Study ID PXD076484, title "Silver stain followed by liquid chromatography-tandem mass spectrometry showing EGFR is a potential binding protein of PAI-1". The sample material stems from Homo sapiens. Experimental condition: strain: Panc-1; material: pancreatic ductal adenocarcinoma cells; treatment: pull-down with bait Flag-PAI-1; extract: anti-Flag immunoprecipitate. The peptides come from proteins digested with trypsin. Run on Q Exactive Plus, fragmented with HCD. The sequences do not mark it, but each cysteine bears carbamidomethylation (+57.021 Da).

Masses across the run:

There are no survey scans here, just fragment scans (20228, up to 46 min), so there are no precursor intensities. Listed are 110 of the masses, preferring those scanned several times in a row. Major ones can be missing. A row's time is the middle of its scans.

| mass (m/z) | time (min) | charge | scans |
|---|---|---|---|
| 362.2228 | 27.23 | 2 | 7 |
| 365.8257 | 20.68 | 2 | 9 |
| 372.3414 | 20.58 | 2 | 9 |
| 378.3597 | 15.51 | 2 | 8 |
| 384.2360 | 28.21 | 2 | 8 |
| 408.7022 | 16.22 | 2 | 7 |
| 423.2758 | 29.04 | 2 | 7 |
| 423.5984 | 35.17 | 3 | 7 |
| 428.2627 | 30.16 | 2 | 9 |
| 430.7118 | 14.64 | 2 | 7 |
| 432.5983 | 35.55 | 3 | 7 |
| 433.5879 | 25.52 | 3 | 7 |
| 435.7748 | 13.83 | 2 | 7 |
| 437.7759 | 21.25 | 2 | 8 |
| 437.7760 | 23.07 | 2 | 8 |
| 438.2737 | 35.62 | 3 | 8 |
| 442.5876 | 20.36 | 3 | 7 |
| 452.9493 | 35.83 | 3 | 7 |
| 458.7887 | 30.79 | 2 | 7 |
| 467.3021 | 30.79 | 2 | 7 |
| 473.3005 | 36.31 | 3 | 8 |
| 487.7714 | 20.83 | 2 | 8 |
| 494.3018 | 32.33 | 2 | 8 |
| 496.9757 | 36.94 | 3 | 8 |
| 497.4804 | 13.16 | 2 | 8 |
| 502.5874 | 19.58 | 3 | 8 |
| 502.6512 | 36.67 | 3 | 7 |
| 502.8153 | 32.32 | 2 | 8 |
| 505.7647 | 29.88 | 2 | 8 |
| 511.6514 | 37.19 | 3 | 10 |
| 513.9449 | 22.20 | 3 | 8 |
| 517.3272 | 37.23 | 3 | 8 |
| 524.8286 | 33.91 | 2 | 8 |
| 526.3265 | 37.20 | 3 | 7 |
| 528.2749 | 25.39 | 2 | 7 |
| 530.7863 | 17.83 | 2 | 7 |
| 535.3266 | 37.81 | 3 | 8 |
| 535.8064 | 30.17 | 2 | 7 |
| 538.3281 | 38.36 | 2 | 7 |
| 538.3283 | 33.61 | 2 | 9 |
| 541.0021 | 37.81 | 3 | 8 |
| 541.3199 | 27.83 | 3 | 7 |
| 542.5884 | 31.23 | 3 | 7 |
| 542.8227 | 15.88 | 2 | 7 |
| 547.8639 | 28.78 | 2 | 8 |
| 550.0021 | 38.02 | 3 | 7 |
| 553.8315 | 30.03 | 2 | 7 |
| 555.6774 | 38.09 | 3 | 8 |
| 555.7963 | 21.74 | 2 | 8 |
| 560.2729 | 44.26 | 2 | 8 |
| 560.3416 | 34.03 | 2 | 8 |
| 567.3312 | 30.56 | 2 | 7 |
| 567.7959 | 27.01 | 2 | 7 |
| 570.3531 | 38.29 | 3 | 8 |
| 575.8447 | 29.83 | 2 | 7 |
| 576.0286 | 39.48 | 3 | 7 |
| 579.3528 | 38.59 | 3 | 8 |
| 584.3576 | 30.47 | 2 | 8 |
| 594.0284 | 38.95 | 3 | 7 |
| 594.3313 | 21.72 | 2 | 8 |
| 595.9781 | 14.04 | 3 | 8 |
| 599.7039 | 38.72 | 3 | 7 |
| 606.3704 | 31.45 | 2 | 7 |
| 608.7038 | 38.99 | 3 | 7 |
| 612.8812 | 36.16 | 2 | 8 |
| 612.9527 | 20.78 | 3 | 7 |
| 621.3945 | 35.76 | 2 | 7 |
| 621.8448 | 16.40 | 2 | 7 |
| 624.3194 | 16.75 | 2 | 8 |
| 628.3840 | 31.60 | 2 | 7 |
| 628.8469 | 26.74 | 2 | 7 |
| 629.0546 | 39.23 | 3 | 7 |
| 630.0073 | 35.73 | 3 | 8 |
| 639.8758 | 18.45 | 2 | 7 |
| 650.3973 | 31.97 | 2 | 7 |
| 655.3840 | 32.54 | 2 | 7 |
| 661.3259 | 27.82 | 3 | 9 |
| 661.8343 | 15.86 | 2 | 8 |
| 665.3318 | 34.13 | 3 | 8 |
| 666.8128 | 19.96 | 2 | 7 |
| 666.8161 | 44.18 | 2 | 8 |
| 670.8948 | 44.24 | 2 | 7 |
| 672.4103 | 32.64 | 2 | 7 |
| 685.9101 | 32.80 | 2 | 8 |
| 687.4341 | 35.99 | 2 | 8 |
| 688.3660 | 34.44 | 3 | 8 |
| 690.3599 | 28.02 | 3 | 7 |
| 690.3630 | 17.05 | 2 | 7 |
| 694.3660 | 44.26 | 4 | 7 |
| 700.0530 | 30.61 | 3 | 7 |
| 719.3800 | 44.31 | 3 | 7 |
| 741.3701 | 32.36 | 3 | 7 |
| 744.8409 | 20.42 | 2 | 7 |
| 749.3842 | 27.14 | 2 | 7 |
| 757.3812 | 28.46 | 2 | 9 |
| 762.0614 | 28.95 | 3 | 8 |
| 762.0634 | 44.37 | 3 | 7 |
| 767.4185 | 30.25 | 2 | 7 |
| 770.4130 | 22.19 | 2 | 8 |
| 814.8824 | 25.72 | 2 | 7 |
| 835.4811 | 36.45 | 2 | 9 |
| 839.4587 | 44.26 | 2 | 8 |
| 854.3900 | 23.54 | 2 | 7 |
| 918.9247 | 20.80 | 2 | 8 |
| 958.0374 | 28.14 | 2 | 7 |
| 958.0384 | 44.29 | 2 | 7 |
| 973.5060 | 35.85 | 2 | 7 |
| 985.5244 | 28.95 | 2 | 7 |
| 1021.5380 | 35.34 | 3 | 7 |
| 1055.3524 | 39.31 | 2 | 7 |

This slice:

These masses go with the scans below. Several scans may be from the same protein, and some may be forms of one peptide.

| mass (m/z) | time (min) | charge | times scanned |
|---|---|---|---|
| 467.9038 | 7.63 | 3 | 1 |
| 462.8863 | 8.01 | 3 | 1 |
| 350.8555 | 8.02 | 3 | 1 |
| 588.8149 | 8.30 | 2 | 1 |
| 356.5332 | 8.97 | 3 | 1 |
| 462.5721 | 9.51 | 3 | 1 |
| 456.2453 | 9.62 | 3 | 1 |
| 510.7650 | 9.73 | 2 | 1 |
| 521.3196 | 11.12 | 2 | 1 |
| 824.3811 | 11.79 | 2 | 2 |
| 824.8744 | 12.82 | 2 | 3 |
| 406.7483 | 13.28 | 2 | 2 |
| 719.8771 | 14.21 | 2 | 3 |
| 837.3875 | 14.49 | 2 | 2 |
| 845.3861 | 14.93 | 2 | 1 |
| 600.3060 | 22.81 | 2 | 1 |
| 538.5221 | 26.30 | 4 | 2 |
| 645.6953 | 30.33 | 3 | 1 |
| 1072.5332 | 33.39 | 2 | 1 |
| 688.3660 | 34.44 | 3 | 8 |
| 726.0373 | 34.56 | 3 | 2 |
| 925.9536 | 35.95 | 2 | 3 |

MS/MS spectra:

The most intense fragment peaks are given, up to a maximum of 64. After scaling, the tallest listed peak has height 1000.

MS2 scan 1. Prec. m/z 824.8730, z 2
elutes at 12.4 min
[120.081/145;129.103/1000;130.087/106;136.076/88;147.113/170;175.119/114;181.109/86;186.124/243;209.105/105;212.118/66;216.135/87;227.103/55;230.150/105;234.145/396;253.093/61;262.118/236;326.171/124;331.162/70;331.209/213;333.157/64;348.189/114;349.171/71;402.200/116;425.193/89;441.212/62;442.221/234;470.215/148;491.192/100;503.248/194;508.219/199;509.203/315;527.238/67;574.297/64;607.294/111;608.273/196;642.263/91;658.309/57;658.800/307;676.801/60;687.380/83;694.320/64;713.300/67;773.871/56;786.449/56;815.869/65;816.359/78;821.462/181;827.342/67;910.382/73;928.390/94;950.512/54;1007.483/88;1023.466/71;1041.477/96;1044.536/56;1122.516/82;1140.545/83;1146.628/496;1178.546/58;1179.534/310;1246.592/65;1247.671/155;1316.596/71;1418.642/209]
What each peak is: 120.081 -> immonium F | 129.103 -> y1-H2O | 130.087 -> y1-NH3 | 147.113 -> y1 | 181.109 -> int AH-CO | 209.105 -> int AH | 216.135 -> y2-H2O | 234.145 -> y2 | 262.118 -> b2 | 331.162 -> y3-H2O | 333.157 -> b3 | 349.171 -> y3 | 442.221 -> a4 | 470.215 -> b4 | 491.192 -> y4-H2O | 509.203 -> y4 | 527.238 -> b5 | 608.273 -> y5 | 642.263 -> b6 | 658.800 -> y12^2+ | 694.320 -> y13^2+ | 713.300 -> b7 | 815.869 -> precursor-H2O^2+ | 816.359 -> precursor-NH3^2+ | 827.342 -> b8 | 910.382 -> b9-H2O | 928.390 -> b9 | 1007.483 -> y9 | 1023.466 -> b10-H2O | 1041.477 -> b10 | 1122.516 -> y10 | 1140.545 -> b11 | 1179.534 -> y11 | 1316.596 -> y12
Top hit: FNAHGDANTIVCN[Deamidated]SK
ID confidence: 99%

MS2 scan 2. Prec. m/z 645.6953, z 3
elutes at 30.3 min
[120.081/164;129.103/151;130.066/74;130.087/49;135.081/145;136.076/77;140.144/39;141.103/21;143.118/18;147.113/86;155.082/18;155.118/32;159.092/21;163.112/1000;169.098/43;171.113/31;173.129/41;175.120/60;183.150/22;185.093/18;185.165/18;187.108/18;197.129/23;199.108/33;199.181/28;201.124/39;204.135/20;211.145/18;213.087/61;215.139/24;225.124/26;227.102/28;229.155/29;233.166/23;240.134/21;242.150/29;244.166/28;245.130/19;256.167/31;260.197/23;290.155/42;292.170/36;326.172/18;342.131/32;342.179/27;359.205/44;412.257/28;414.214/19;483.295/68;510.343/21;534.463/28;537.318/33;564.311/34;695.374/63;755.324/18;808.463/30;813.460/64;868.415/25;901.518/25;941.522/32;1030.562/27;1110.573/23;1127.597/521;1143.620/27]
What each peak is: 129.103 -> y1-H2O | 130.087 -> y1-NH3 | 136.076 -> immonium Y | 147.113 -> y1 | 225.124 -> b2-NH3 | 242.150 -> b2 | 260.197 -> y2 | 326.172 -> int PDL | 342.131 -> int PED | 412.257 -> b4 | 414.214 -> int LYH | 483.295 -> b5 | 510.343 -> y4 | 564.311 -> y9^2+ | 695.374 -> b7 | 808.463 -> b8 | 901.518 -> y7 | 1030.562 -> y8
Top hit: [Delta:H(2)C(2)]-SKGLAPDLPEDLYHLIK
ID confidence: 85%

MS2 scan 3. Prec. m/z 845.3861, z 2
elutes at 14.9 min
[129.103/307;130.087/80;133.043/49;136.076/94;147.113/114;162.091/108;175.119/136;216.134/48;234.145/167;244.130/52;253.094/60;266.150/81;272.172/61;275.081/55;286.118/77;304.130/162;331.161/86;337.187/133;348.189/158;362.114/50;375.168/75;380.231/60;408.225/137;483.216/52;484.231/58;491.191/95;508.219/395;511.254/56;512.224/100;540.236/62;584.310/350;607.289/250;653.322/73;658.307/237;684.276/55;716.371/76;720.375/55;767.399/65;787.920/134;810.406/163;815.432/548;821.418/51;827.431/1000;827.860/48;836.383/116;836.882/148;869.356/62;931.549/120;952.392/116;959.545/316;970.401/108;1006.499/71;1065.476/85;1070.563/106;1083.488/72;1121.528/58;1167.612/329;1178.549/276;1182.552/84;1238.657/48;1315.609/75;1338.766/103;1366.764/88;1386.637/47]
What each peak is: 129.103 -> y1-H2O | 130.087 -> y1-NH3 | 133.043 -> immonium C(cam) | 147.113 -> y1 | 162.091 -> a1 | 216.134 -> y2-H2O | 234.145 -> y2 | 275.081 -> int CN | 286.118 -> b2-H2O | 304.130 -> b2 | 331.161 -> y3-NH3 | 348.189 -> y3 | 362.114 -> int CNS | 375.168 -> b3 | 484.231 -> a4 | 491.191 -> y4-NH3 | 508.219 -> y4 | 512.224 -> b4 | 607.289 -> y5 | 658.307 -> y12^2+ | 684.276 -> b6 | 720.375 -> y6 | 821.418 -> y7 | 836.383 -> precursor-H2O^2+ | 836.882 -> precursor-NH3^2+ | 869.356 -> b8 | 952.392 -> b9-H2O | 970.401 -> b9 | 1006.499 -> y9 | 1065.476 -> b10-H2O | 1083.488 -> b10 | 1121.528 -> y10 | 1178.549 -> y11 | 1182.552 -> b11 | 1315.609 -> y12 | 1386.637 -> y13
Top hit: [Acetyl]-FNAHGDANTIVCNSK
ID confidence: 70%

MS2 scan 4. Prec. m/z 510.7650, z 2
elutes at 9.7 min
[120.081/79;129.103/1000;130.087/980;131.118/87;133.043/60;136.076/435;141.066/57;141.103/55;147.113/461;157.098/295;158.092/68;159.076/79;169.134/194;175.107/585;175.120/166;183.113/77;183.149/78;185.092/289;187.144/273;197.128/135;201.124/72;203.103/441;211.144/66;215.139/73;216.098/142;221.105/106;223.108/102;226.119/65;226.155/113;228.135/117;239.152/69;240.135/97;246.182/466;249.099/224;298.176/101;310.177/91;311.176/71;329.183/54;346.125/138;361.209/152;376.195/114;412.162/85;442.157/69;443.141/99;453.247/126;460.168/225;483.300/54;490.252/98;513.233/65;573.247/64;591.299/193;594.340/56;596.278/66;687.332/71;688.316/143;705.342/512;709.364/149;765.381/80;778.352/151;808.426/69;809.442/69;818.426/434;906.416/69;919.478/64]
What each peak is: 129.103 -> y1-H2O | 130.087 -> y1-NH3 | 147.113 -> y1 | 175.107 -> a2 | 185.092 -> b2-H2O | 187.144 -> int TI-CO | 197.128 -> int TI-H2O | 203.103 -> b2 | 215.139 -> int TI | 216.098 -> int NT | 228.135 -> int IN | 246.182 -> y2 | 298.176 -> b3-H2O | 329.183 -> int TIN | 346.125 -> int TED | 361.209 -> y3 | 460.168 -> int NTED | 490.252 -> y4 | 591.299 -> y5 | 687.332 -> y6-H2O | 688.316 -> y6-NH3 | 705.342 -> y6 | 818.426 -> y7 | 919.478 -> y8
Top hit: TTINTEDVK
ID confidence: 99%

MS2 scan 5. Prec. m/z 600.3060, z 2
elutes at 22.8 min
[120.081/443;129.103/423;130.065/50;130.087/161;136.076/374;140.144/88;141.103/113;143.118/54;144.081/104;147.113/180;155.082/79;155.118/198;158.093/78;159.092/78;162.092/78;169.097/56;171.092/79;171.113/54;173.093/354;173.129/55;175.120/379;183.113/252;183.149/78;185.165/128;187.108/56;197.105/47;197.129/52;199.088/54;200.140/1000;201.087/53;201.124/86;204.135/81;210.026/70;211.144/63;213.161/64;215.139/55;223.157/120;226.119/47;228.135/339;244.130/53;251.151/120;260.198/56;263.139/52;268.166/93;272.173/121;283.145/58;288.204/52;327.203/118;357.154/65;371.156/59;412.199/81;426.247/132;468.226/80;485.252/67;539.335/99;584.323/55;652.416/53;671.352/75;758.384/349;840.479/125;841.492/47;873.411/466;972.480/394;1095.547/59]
What each peak is: 120.081 -> immonium F | 136.076 -> immonium Y | 158.093 -> y1-NH3 | 169.097 -> int SV-H2O | 175.120 -> y1 | 185.165 -> int LV-CO | 187.108 -> int SV | 200.140 -> a2 | 213.161 -> int LV | 228.135 -> b2 | 263.139 -> int VY | 327.203 -> b3 | 468.226 -> y3-NH3 | 485.252 -> y3 | 584.323 -> y4 | 671.352 -> y5 | 758.384 -> y6 | 873.411 -> y7 | 972.480 -> y8
Top hit: NLVDSSVYFR
ID confidence: 99%

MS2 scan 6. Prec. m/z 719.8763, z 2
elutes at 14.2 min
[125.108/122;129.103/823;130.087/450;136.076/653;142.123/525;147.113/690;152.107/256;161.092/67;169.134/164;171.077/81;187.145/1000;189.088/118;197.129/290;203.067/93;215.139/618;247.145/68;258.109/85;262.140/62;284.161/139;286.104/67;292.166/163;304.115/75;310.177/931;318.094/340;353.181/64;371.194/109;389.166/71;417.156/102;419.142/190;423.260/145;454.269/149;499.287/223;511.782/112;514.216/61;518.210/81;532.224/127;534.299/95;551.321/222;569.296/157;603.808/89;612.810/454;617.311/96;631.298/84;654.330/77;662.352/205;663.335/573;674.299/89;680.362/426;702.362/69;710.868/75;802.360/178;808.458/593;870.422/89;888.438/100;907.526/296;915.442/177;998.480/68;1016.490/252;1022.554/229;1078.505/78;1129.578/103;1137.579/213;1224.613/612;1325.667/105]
What each peak is: 129.103 -> y1-H2O | 130.087 -> y1-NH3 | 136.076 -> immonium Y | 147.113 -> y1 | 161.092 -> int TS-CO | 171.077 -> int TS-H2O | 187.145 -> a2 | 189.088 -> int TS | 197.129 -> b2-H2O | 203.067 -> int SD | 215.139 -> b2 | 258.109 -> int EQ | 284.161 -> b3-H2O | 286.104 -> int TSD-H2O | 292.166 -> y2-H2O | 304.115 -> int TSD | 310.177 -> y2 | 318.094 -> int SDD | 371.194 -> b7-H2O^2+ | 419.142 -> int TSDD | 423.260 -> y3 | 454.269 -> y7^2+ | 499.287 -> int KEQI | 511.782 -> y8^2+ | 514.216 -> b5-H2O | 532.224 -> b5 | 534.299 -> y4-NH3 | 551.321 -> y4 | 569.296 -> y9^2+ | 603.808 -> y10-H2O^2+ | 612.810 -> y10^2+ | 631.298 -> b6 | 654.330 -> y11-H2O^2+ | 662.352 -> y5-H2O | 663.335 -> y11^2+ | 680.362 -> y5 | 710.868 -> precursor-H2O^2+ | 808.458 -> y6 | 870.422 -> b8-H2O | 888.438 -> b8 | 907.526 -> y7 | 998.480 -> b9-H2O | 1016.490 -> b9 | 1022.554 -> y8 | 1129.578 -> b10 | 1137.579 -> y9 | 1224.613 -> y10 | 1325.667 -> y11
Top hit: LTSDDVKEQIYK
ID confidence: 99%

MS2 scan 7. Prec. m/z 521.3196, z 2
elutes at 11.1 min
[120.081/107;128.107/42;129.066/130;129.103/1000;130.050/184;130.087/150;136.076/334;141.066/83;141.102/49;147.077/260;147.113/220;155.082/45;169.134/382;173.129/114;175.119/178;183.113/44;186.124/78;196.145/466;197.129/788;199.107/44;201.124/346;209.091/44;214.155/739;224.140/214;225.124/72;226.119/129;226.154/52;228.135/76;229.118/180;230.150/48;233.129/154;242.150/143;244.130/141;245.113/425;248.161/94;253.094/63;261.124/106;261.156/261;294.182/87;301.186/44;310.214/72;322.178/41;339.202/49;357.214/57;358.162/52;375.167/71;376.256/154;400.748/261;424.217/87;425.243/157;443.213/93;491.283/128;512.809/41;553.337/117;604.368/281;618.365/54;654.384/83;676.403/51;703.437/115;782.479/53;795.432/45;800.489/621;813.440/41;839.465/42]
What each peak is: 129.103 -> y1-H2O | 130.087 -> y1-NH3 | 147.113 -> y1 | 214.155 -> a2 | 224.140 -> b2-H2O | 225.124 -> b2-NH3 | 230.150 -> y2-H2O | 242.150 -> b2 | 248.161 -> y2 | 310.214 -> int LPV | 322.178 -> b3-NH3 | 339.202 -> b3 | 357.214 -> int LDK | 376.256 -> y3 | 400.748 -> y7^2+ | 425.243 -> int PVLD | 491.283 -> y4 | 512.809 -> precursor-NH3^2+ | 553.337 -> int PVLDK | 604.368 -> y5 | 654.384 -> int PVLDKT | 703.437 -> y6 | 782.479 -> y7-H2O | 800.489 -> y7
Top hit: QLPVLDKTK
ID confidence: 99%

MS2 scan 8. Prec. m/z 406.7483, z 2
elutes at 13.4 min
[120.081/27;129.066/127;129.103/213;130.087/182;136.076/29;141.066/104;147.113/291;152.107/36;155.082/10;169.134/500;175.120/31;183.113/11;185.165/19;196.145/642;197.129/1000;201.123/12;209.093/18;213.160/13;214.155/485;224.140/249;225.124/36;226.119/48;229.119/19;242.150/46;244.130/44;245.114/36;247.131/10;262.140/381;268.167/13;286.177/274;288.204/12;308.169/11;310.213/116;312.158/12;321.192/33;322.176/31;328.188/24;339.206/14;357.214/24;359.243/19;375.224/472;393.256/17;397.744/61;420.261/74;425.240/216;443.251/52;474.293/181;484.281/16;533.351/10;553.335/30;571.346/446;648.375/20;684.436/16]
Against scan 7, the neutral mass is about 229.14 Da lighter. The peaks in common include scan 7's b2, b3 and y1. Shifted by that mass, divided by the ion's charge: scan 7's y4 to 262.140 (y2 here), y5 to 375.224 (y3 here), y6 to 474.293 (y4 here), y7 to 571.346 (y5 here), y7^2+ to 286.177 (y5^2+ here).
What each peak is: 129.103 -> y1-H2O | 130.087 -> y1-NH3 | 147.113 -> y1 | 169.134 -> int PV-CO | 185.165 -> int VL-CO | 197.129 -> int PV | 201.123 -> int LD-CO | 213.160 -> int VL | 214.155 -> a2 | 224.140 -> b2-H2O | 225.124 -> b2-NH3 | 229.119 -> int LD | 242.150 -> b2 | 244.130 -> y2-H2O | 245.114 -> y2-NH3 | 262.140 -> y2 | 286.177 -> y5^2+ | 310.213 -> int LPV | 321.192 -> b3-H2O | 322.176 -> b3-NH3 | 328.188 -> int VLD | 339.206 -> b3 | 357.214 -> y3-H2O | 375.224 -> y3 | 397.744 -> precursor-H2O^2+ | 420.261 -> b4-H2O | 425.240 -> int PVLD | 474.293 -> y4 | 533.351 -> b5-H2O | 553.335 -> y5-H2O | 571.346 -> y5 | 648.375 -> b6-H2O | 684.436 -> y6
Top hit: QLPVLDK
ID confidence: 99%

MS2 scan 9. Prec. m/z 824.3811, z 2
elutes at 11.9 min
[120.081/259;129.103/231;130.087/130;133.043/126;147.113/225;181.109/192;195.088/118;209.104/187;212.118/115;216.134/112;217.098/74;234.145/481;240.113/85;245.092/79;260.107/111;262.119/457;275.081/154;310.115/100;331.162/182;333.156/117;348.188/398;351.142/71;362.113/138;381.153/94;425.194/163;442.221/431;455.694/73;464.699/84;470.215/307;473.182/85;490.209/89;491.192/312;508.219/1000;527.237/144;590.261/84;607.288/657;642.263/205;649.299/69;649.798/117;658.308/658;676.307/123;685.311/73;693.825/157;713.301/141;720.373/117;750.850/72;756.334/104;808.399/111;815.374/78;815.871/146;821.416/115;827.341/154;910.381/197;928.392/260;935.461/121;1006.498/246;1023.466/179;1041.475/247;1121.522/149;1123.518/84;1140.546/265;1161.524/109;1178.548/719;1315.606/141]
Relative to scan 1, this peptide measures about 0.98 Da lighter. Recurring here: that scan's b6, b7, b8, b9, b10, b11, y1 and y2. Shifted by that mass: scan 1's y3 to 348.188, y4 to 508.219, y5 to 607.288, y9 to 1006.498, y10 to 1121.522.
What each peak is: 120.081 -> immonium F | 129.103 -> y1-H2O | 130.087 -> y1-NH3 | 133.043 -> immonium C(cam) | 147.113 -> y1 | 181.109 -> int AH-CO | 195.088 -> int HG | 209.104 -> int AH | 216.134 -> y2-H2O | 234.145 -> y2 | 245.092 -> b2-NH3 | 260.107 -> int VC | 262.119 -> b2 | 275.081 -> int CN | 310.115 -> int HGD | 331.162 -> y3-NH3 | 333.156 -> b3 | 348.188 -> y3 | 362.113 -> int CNS | 381.153 -> int AHGD | 442.221 -> a4 | 455.694 -> b9-H2O^2+ | 464.699 -> b9^2+ | 470.215 -> b4 | 490.209 -> y4-H2O | 491.192 -> y4-NH3 | 508.219 -> y4 | 527.237 -> b5 | 590.261 -> y5-NH3 | 607.288 -> y5 | 642.263 -> b6 | 649.299 -> y12-H2O^2+ | 649.798 -> y12-NH3^2+ | 658.308 -> y12^2+ | 685.311 -> y13-NH3^2+ | 693.825 -> y13^2+ | 713.301 -> b7 | 720.373 -> y6 | 750.850 -> y14^2+ | 815.374 -> precursor-H2O^2+ | 815.871 -> precursor-NH3^2+ | 821.416 -> y7 | 827.341 -> b8 | 910.381 -> b9-H2O | 928.392 -> b9 | 935.461 -> y8 | 1006.498 -> y9 | 1023.466 -> b10-H2O | 1041.475 -> b10 | 1121.522 -> y10 | 1123.518 -> b11-NH3 | 1140.546 -> b11 | 1161.524 -> y11-NH3 | 1178.548 -> y11 | 1315.606 -> y12
Top hit: FNAHGDANTIVCNSK
ID confidence: 99%

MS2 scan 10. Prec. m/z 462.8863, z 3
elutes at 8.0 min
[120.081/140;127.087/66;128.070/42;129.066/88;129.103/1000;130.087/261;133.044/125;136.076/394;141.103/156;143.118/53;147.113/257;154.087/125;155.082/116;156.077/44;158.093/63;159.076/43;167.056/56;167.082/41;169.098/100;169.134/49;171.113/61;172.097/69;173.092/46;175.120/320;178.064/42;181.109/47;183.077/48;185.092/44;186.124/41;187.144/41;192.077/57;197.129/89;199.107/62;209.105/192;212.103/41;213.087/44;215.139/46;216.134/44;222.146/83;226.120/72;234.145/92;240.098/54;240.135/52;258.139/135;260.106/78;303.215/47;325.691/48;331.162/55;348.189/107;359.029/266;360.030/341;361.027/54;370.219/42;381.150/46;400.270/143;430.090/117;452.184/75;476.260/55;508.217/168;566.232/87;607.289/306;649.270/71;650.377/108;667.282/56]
Against scan 9, this peptide measures about 261.11 Da lighter. Shared peaks include that scan's y1, y2, y3, y4 and y5. Moved by the same mass: that scan's b4 to 209.105 (b2 here), b6 to 381.150 (b4 here), b7 to 452.184 (b5 here), b8 to 566.232 (b6 here), b9 to 667.282 (b7 here).
What each peak is: 129.103 -> y1-H2O | 130.087 -> y1-NH3 | 133.044 -> immonium C(cam) | 147.113 -> y1 | 181.109 -> a2 | 209.105 -> b2 | 216.134 -> y2-H2O | 234.145 -> y2 | 331.162 -> y3-NH3 | 348.189 -> y3 | 381.150 -> b4 | 452.184 -> b5 | 508.217 -> y4 | 566.232 -> b6 | 607.289 -> y5 | 649.270 -> b7-H2O | 667.282 -> b7
Top hit: AHGDANTIVCNSK
ID confidence: 99%

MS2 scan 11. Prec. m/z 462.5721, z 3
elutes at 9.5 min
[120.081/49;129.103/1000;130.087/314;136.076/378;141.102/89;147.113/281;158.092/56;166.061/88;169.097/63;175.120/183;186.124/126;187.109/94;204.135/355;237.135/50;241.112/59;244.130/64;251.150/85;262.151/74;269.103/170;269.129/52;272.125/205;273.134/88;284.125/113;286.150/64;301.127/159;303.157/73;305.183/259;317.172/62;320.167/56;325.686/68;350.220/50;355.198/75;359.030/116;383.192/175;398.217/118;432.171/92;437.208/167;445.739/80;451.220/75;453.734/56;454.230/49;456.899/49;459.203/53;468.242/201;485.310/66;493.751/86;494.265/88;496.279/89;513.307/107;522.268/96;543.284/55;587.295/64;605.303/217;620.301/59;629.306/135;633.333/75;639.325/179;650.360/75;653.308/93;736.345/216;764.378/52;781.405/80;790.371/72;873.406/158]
What each peak is: 129.103 -> y1-H2O | 130.087 -> y1-NH3 | 136.076 -> immonium Y | 147.113 -> y1 | 169.097 -> b2-NH3 | 186.124 -> b2 | 187.109 -> y2-NH3 | 204.135 -> y2 | 251.150 -> int LH | 272.125 -> int GDV | 284.125 -> b3-NH3 | 303.157 -> y5^2+ | 305.183 -> y3 | 317.172 -> b6-NH3^2+ | 325.686 -> b6^2+ | 350.220 -> int VLH | 383.192 -> b4-NH3 | 432.171 -> int MHY | 437.208 -> y7^2+ | 451.220 -> y4-NH3 | 456.899 -> precursor-NH3^3+ | 459.203 -> int HYTG | 468.242 -> y4 | 485.310 -> a5 | 493.751 -> y8^2+ | 496.279 -> b5-NH3 | 513.307 -> b5 | 543.284 -> y9^2+ | 587.295 -> y5-H2O | 605.303 -> y5 | 620.301 -> b11^2+ | 629.306 -> y11^2+ | 633.333 -> b6-NH3 | 650.360 -> b6 | 736.345 -> y6 | 764.378 -> b7-NH3 | 781.405 -> b7 | 873.406 -> y7
Top hit: KGDVLHMHYTGK
ID confidence: 99%

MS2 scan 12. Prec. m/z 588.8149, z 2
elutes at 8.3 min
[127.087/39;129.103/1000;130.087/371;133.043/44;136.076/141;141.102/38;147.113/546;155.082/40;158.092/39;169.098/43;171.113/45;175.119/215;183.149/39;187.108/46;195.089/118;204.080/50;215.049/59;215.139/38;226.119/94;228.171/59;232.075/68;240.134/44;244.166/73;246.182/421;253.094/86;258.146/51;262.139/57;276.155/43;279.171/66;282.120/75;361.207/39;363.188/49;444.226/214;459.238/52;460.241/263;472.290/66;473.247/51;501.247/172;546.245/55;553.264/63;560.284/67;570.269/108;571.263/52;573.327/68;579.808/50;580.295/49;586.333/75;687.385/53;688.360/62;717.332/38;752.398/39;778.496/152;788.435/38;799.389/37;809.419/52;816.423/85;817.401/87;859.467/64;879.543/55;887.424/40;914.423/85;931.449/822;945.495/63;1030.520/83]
Relative to scan 4, the neutral mass is about 156.10 Da heavier. The peaks in common include scan 4's y1, y2 and y3.
What each peak is: 129.103 -> y1-H2O | 130.087 -> y1-NH3 | 147.113 -> y1 | 215.139 -> int TI | 228.171 -> y2-H2O | 246.182 -> y2 | 361.207 -> y3 | 460.241 -> y8^2+ | 472.290 -> b4 | 579.808 -> precursor-H2O^2+ | 586.333 -> b5 | 687.385 -> b6 | 799.389 -> b7-NH3 | 816.423 -> b7 | 914.423 -> b8-NH3 | 931.449 -> b8 | 1030.520 -> b9
Top hit: RTTINTEDVK
ID confidence: 99%

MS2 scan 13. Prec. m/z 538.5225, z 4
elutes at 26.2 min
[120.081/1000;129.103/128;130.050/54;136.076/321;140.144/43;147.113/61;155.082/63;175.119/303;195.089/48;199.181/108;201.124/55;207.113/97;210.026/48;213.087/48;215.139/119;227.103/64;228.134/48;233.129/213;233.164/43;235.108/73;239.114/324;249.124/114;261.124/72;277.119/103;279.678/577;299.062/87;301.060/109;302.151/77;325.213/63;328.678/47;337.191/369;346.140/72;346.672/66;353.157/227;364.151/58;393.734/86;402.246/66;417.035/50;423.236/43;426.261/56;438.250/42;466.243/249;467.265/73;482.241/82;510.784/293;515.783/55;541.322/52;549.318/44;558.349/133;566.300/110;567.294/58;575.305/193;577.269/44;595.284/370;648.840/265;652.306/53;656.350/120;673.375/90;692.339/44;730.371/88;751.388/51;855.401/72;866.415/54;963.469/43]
What each peak is: 120.081 -> immonium F | 136.076 -> immonium Y | 175.119 -> y1 | 207.113 -> int SF-CO | 227.103 -> int EP | 228.134 -> int NL | 233.129 -> int PY-CO | 235.108 -> int SF | 239.114 -> b2 | 249.124 -> int FE-CO | 261.124 -> int PY | 277.119 -> int FE | 279.678 -> y4^2+ | 328.678 -> y5-NH3^2+ | 337.191 -> y5^2+ | 346.140 -> int FES-H2O | 346.672 -> b6^2+ | 353.157 -> b3 | 364.151 -> int FES | 393.734 -> y6^2+ | 438.250 -> a4 | 466.243 -> b4 | 467.265 -> y7^2+ | 510.784 -> y8^2+ | 541.322 -> y4-NH3 | 558.349 -> y4 | 566.300 -> y9-H2O^2+ | 575.305 -> y9^2+ | 577.269 -> b5-H2O | 595.284 -> b5 | 648.840 -> y10^2+ | 656.350 -> y5-NH3 | 673.375 -> y5 | 692.339 -> b6 | 730.371 -> y11^2+ | 855.401 -> b7
Top hit: THNLEPYFESFIN[Deamidated]NLRR
ID confidence: 99%

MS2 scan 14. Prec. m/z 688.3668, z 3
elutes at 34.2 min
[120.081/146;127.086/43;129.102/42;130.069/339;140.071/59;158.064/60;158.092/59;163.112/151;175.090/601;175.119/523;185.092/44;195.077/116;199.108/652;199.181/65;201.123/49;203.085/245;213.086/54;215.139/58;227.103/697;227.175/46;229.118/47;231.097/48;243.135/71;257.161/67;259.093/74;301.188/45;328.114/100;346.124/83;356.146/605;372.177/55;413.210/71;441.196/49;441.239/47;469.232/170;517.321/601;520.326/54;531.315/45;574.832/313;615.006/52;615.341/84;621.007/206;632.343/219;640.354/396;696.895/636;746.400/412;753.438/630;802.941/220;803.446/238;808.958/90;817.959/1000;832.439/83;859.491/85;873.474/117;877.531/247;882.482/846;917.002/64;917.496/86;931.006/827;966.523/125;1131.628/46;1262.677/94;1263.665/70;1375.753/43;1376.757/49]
What each peak is: 120.081 -> immonium F | 158.092 -> y1-NH3 | 175.090 -> a2 | 175.119 -> y1 | 199.108 -> int PE-CO | 199.181 -> int II-CO | 203.085 -> b2 | 215.139 -> int EI-CO | 227.103 -> int PE | 227.175 -> int II | 231.097 -> int EE-CO | 243.135 -> int EI | 257.161 -> y2-NH3 | 259.093 -> int EE | 356.146 -> int PEE | 372.177 -> int EEI | 469.232 -> int PEEI | 517.321 -> y8^2+ | 520.326 -> y4 | 574.832 -> y9^2+ | 621.007 -> y15^3+ | 640.354 -> y10^2+ | 696.895 -> y11^2+ | 753.438 -> y12^2+ | 808.958 -> y13-H2O^2+ | 817.959 -> y13^2+ | 873.474 -> y14-H2O^2+ | 877.531 -> y7 | 882.482 -> y14^2+ | 931.006 -> y15^2+ | 966.523 -> y16^2+ | 1131.628 -> y9-NH3 | 1262.677 -> y10-NH3 | 1375.753 -> y11-NH3 | 1376.757 -> y11-NH3 M+1
Top hit: MAPEEIIMDRPFLFVVR
ID confidence: 99%

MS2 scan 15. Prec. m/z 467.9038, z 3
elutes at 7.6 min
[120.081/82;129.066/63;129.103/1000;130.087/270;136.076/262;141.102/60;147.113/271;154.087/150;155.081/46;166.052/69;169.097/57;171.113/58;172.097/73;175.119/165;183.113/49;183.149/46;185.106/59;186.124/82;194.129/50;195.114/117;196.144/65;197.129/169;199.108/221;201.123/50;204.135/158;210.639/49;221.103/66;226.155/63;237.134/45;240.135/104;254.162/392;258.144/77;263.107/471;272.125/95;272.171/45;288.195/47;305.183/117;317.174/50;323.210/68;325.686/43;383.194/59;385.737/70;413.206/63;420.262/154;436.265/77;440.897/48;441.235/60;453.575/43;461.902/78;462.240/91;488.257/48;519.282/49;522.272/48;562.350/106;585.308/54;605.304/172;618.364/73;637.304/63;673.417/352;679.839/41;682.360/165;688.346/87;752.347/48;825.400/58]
Against scan 11, the neutral mass is about 16.00 Da heavier. Recurring here: that scan's b2, b6^2+, y1, y2, y3 and y5. Shifted by that mass, divided by the ion's charge: that scan's y6 to 752.347, y11^2+ to 637.304.
What each peak is: 129.103 -> y1-H2O | 130.087 -> y1-NH3 | 136.076 -> immonium Y | 147.113 -> y1 | 169.097 -> b2-NH3 | 186.124 -> b2 | 204.135 -> y2 | 272.125 -> int GDV | 305.183 -> y3 | 317.174 -> b6-NH3^2+ | 325.686 -> b6^2+ | 383.194 -> b4-NH3 | 461.902 -> precursor-H2O^3+ | 462.240 -> precursor-H2O^3+ M+1 | 605.304 -> y5 | 637.304 -> y11^2+ | 688.346 -> y6-CH4SO | 752.347 -> y6 | 825.400 -> y7-CH4SO
Top hit: KGDVLHM[Oxidation]HYTGK
ID confidence: 99%

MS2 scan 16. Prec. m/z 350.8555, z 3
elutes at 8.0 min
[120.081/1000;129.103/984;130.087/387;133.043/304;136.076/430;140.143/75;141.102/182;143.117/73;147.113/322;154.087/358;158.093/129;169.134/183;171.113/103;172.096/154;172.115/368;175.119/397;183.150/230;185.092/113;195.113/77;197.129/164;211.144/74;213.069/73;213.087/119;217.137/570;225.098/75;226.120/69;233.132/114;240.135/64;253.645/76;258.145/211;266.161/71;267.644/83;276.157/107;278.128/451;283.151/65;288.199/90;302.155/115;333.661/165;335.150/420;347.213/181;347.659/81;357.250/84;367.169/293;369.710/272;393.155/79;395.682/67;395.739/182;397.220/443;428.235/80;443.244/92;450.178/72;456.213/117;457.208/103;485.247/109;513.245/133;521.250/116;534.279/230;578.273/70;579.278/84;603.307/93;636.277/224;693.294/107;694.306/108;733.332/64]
What each peak is: 129.103 -> y1-H2O | 130.087 -> y1-NH3 | 133.043 -> immonium C(cam) | 147.113 -> y1 | 267.644 -> b4^2+ | 347.659 -> b5^2+ | 357.250 -> y3 | 397.220 -> b3 | 534.279 -> b4 | 694.306 -> b5
Top hit: [Delta:H(2)C(2)]-RVDHCPIK
ID confidence: 30%

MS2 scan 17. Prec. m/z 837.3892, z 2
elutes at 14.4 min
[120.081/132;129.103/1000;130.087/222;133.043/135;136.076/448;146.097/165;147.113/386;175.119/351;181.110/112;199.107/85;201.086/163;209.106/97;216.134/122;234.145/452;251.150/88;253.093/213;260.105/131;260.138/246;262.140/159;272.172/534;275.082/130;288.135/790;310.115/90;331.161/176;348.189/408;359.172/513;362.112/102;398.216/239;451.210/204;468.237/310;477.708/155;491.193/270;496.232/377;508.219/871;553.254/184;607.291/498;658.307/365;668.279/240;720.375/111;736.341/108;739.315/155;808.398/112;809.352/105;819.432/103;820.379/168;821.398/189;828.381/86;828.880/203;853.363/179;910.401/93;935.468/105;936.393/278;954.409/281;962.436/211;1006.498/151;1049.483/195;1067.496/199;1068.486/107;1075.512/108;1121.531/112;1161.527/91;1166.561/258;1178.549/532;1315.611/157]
Compared with scan 9, the neutral mass is about 26.02 Da heavier. Shared peaks include that scan's y5, y6, y8, y9, y10, y11, y12 and y12^2+. Shifted by that mass: that scan's b2 to 288.135, b3 to 359.172, b4 to 496.232, b5 to 553.254, b6 to 668.279.
What each peak is: 120.081 -> immonium F | 129.103 -> y1-H2O | 130.087 -> y1-NH3 | 133.043 -> immonium C(cam) | 146.097 -> a1 | 147.113 -> y1 | 181.110 -> int AH-CO | 209.106 -> int AH | 216.134 -> y2-H2O | 234.145 -> y2 | 260.105 -> int VC | 260.138 -> a2 | 275.082 -> int CN | 288.135 -> b2 | 310.115 -> int HGD | 331.161 -> y3-NH3 | 348.189 -> y3 | 359.172 -> b3 | 362.112 -> int CNS | 468.237 -> y8^2+ | 477.708 -> b9^2+ | 491.193 -> y4-NH3 | 496.232 -> b4 | 508.219 -> y4 | 553.254 -> b5 | 607.291 -> y5 | 658.307 -> y12^2+ | 668.279 -> b6 | 720.375 -> y6 | 739.315 -> b7 | 828.381 -> precursor-H2O^2+ | 828.880 -> precursor-NH3^2+ | 853.363 -> b8 | 935.468 -> y8 | 936.393 -> b9-H2O | 954.409 -> b9 | 1006.498 -> y9 | 1049.483 -> b10-H2O | 1067.496 -> b10 | 1121.531 -> y10 | 1161.527 -> y11-NH3 | 1166.561 -> b11 | 1178.549 -> y11 | 1315.611 -> y12
Top hit: [Delta:H(2)C(2)]-FNAHGDANTIVCNSK
ID confidence: 85%

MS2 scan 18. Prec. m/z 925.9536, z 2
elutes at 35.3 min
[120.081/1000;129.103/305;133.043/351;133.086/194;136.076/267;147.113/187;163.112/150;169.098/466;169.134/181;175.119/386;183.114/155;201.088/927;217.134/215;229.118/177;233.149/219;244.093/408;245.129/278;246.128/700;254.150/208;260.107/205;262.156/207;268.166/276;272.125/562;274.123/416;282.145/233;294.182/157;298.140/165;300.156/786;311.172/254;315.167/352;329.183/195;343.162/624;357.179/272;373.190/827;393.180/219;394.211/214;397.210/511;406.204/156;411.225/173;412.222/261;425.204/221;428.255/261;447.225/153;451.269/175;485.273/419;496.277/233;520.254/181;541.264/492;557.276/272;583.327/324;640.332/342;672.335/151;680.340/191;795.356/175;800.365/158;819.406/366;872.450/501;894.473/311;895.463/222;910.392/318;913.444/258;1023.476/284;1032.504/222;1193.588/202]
What each peak is: 120.081 -> immonium F | 133.043 -> immonium C(cam) | 201.088 -> b2 | 233.149 -> y2 | 282.145 -> b3-H2O | 300.156 -> b3 | 315.167 -> int GSVA | 373.190 -> int PFQ | 393.180 -> y3 | 412.222 -> int PGSVA | 447.225 -> b4 | 520.254 -> int FPFQ | 541.264 -> int PGSVAE | 819.406 -> b7 | 1032.504 -> y10
Top hit: EAVFPFQPGSVAEVCIT
ID confidence: 80%

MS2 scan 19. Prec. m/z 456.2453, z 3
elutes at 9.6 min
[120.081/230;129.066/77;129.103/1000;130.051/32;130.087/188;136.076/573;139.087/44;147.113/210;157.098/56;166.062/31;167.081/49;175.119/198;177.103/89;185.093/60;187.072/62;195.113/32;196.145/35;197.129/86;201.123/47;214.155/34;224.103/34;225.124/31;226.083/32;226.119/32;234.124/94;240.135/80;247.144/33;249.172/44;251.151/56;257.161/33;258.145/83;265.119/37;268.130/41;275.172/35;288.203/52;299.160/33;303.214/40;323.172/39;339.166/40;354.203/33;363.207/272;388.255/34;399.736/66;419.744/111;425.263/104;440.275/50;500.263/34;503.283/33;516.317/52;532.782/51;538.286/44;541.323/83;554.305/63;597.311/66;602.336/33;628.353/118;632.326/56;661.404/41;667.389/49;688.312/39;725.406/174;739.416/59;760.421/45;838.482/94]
What each peak is: 129.103 -> y1-H2O | 130.087 -> y1-NH3 | 136.076 -> immonium Y | 147.113 -> y1 | 257.161 -> y2-H2O | 258.145 -> y2-NH3 | 275.172 -> y2 | 388.255 -> y3 | 503.283 -> y4 | 538.286 -> y9^2+ | 602.336 -> y10^2+ | 632.326 -> y5 | 760.421 -> y6
Top hit: YKDSLKEDIQK
ID confidence: 99%
Probable second peptide in the scan: MKEYGEQIDPSTHRK [z=4] - 303.214 -> y2 | 440.275 -> y3 | 541.323 -> y4 | 628.353 -> y5 | 725.406 -> y6

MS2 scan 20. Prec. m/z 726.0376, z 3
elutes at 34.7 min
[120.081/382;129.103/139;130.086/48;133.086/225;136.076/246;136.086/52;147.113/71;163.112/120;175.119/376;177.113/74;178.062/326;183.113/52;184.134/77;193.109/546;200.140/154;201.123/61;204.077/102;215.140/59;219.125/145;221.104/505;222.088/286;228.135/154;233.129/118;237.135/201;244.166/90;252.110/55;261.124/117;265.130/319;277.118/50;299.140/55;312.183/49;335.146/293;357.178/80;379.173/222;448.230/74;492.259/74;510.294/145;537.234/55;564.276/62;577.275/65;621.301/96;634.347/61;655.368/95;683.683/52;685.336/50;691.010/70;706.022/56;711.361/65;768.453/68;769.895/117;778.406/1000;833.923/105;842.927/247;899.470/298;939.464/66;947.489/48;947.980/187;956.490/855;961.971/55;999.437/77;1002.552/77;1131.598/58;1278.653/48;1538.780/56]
What each peak is: 120.081 -> immonium F | 136.076 -> immonium Y | 175.119 -> y1 | 200.140 -> int NL-CO | 228.135 -> int NL | 233.129 -> int PY-CO | 237.135 -> a2 | 252.110 -> int HN | 261.124 -> int PY | 265.130 -> b2 | 277.118 -> int FE | 357.178 -> int NLE | 379.173 -> b3 | 492.259 -> b4 | 510.294 -> y8^2+ | 537.234 -> int EPYF | 621.301 -> b5 | 655.368 -> y5-NH3 | 683.683 -> y16^3+ | 768.453 -> y6-NH3 | 769.895 -> y12-NH3^2+ | 778.406 -> y12^2+ | 833.923 -> y13-H2O^2+ | 842.927 -> y13^2+ | 899.470 -> y14^2+ | 947.489 -> y15-H2O^2+ | 947.980 -> y15-NH3^2+ | 956.490 -> y15^2+ | 1002.552 -> y8-NH3 | 1131.598 -> y9-NH3 | 1278.653 -> y10-NH3 | 1538.780 -> y12-NH3
Top hit: [Delta:H(2)C(2)]-THNLEPYFESFINNLRR
ID confidence: 35%

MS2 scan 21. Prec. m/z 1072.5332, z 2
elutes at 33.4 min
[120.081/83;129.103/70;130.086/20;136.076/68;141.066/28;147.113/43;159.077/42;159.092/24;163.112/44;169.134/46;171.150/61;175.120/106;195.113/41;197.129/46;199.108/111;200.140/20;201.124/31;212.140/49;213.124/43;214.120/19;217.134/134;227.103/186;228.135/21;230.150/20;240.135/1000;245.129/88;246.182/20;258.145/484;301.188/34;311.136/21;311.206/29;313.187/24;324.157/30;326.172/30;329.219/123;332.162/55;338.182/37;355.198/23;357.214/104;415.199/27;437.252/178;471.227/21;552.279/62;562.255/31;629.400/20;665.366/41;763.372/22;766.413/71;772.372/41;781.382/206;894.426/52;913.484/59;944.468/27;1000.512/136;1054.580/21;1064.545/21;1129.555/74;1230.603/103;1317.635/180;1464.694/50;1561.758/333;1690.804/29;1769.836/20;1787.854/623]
What each peak is: 120.081 -> immonium F | 136.076 -> immonium Y | 141.066 -> b2-H2O | 159.077 -> b2 | 169.134 -> int VP-CO | 175.120 -> y1 | 197.129 -> int VP | 199.108 -> int PE-CO | 201.124 -> int TV | 217.134 -> int PF-CO | 227.103 -> int PE | 230.150 -> a3 | 240.135 -> b3-H2O | 245.129 -> int PF | 258.145 -> b3 | 324.157 -> int PEP | 326.172 -> int VPE | 329.219 -> a4 | 332.162 -> int PFS | 338.182 -> y2 | 357.214 -> b4 | 437.252 -> y3 | 471.227 -> int PEPF | 552.279 -> y4 | 562.255 -> int PFSTE | 665.366 -> y5 | 766.413 -> y6 | 772.372 -> y13-H2O^2+ | 781.382 -> y13^2+ | 894.426 -> y15^2+ | 913.484 -> y7 | 1000.512 -> y8 | 1129.555 -> y9 | 1230.603 -> y10 | 1317.635 -> y11 | 1464.694 -> y12 | 1561.758 -> y13 | 1690.804 -> y14 | 1769.836 -> y15-H2O | 1787.854 -> y15
Top hit: GTVVPEPFSTESFTLDVYR
ID confidence: 99%

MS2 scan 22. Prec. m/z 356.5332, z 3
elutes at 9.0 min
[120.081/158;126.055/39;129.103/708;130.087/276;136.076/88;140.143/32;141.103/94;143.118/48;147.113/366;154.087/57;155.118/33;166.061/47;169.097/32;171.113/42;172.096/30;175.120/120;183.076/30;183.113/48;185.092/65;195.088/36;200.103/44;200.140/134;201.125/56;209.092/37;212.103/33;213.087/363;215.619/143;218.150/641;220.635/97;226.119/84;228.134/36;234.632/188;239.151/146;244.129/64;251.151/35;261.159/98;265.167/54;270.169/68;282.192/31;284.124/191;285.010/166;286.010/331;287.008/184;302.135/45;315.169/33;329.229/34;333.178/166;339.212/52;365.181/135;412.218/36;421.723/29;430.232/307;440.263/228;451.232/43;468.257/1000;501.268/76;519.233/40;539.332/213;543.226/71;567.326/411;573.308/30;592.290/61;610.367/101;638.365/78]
What each peak is: 129.103 -> y1-H2O | 130.087 -> y1-NH3 | 141.103 -> int AP-CO | 143.118 -> int VA-CO | 147.113 -> y1 | 169.097 -> int AP | 171.113 -> int VA | 185.092 -> int PD-CO | 200.140 -> y2-H2O | 201.125 -> y2-NH3 | 213.087 -> int PD | 215.619 -> y4^2+ | 218.150 -> y2 | 226.119 -> b4-NH3^2+ | 234.632 -> b4^2+ | 265.167 -> b2-NH3 | 282.192 -> b2 | 284.124 -> int APD | 315.169 -> y3-H2O | 333.178 -> y3 | 339.212 -> b3 | 412.218 -> y4-H2O | 430.232 -> y4 | 440.263 -> a4 | 451.232 -> b4-NH3 | 468.257 -> b4 | 501.268 -> y5 | 539.332 -> a5 | 567.326 -> b5 | 610.367 -> a6 | 638.365 -> b6
Top hit: [Delta:H(2)C(2)]-VRGEVAPDAK
ID confidence: 90%

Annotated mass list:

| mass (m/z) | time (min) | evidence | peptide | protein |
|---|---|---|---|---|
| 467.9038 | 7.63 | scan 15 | KGDVLHM[Oxidation]HYTGK | FKBP2 |
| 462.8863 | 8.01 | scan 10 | AHGDANTIVCNSK | LGALS1 |
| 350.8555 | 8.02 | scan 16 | [Delta:H(2)C(2)]-RVDHCPIK (only a guess) | FKBP2, if the peptide is right |
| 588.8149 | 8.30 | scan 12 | RTTINTEDVK | CENPS |
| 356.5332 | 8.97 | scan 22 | [Delta:H(2)C(2)]-VRGEVAPDAK | LGALS1 |
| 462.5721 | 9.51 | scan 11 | KGDVLHMHYTGK | FKBP2 |
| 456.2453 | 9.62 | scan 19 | YKDSLKEDIQK | ALG13 |
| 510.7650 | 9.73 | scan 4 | TTINTEDVK | CENPS |
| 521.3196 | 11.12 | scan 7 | QLPVLDKTK | MAP1LC3B2 (or a close relative) |
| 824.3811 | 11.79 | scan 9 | FNAHGDANTIVCNSK | LGALS1 |
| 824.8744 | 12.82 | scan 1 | FNAHGDANTIVCN[Deamidated]SK | LGALS1 |
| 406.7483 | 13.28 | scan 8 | QLPVLDK | MAP1LC3B2 (or a close relative) |
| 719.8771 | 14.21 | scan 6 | LTSDDVKEQIYK | RPS13 |
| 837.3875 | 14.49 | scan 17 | [Delta:H(2)C(2)]-FNAHGDANTIVCNSK | LGALS1 |
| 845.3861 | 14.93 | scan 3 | [Acetyl]-FNAHGDANTIVCNSK (uncertain) | LGALS1, if the peptide is right |
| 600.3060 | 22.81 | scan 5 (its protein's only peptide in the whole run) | NLVDSSVYFR | BORCS8 (rests on one peptide) |
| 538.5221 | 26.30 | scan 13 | THNLEPYFESFIN[Deamidated]NLRR | KRT1 (or a close relative), a contaminant |
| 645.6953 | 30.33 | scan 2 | [Delta:H(2)C(2)]-SKGLAPDLPEDLYHLIK | RPS13 |
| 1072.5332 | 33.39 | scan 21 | GTVVPEPFSTESFTLDVYR | ALG13 |
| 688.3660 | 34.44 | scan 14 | MAPEEIIMDRPFLFVVR | SERPINE1 |
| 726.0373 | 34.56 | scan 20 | [Delta:H(2)C(2)]-THNLEPYFESFINNLRR (only a guess) | KRT1 (or a close relative), a contaminant, if the peptide is right |
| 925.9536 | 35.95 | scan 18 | EAVFPFQPGSVAEVCIT (uncertain) | LGALS1, if the peptide is right |

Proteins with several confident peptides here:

- Scans 1, 9, 10, 17 and 22: 3 peptides of Galectin-1 (LGALS1, P09382). These scans cover residues 20-29 and 50-64 of its 135 residues. Scans 3 and 18 may belong here too.
- Scans 2 and 6: 2 peptides of Small ribosomal subunit protein uS15 (RPS13, P62277). These scans cover residues 28-39 and 77-93 of its 151 residues.
- Scans 4 and 12: 2 peptides of Centromere protein S (CENPS, Q8N2Z9). These scans cover residues 74-83 of its 138 residues.
- Scans 7 and 8: 2 peptides of Microtubule-associated protein 1 light chain 3 beta 2 (MAP1LC3B2, A6NCE7). These scans cover residues 43-51 of its 125 residues. Each could also come from a close relative.
- Scans 19 and 21: 2 peptides of UDP-N-acetylglucosamine transferase subunit ALG13 (ALG13, Q9NP73). These scans cover residues 44-73 of its 1137 residues.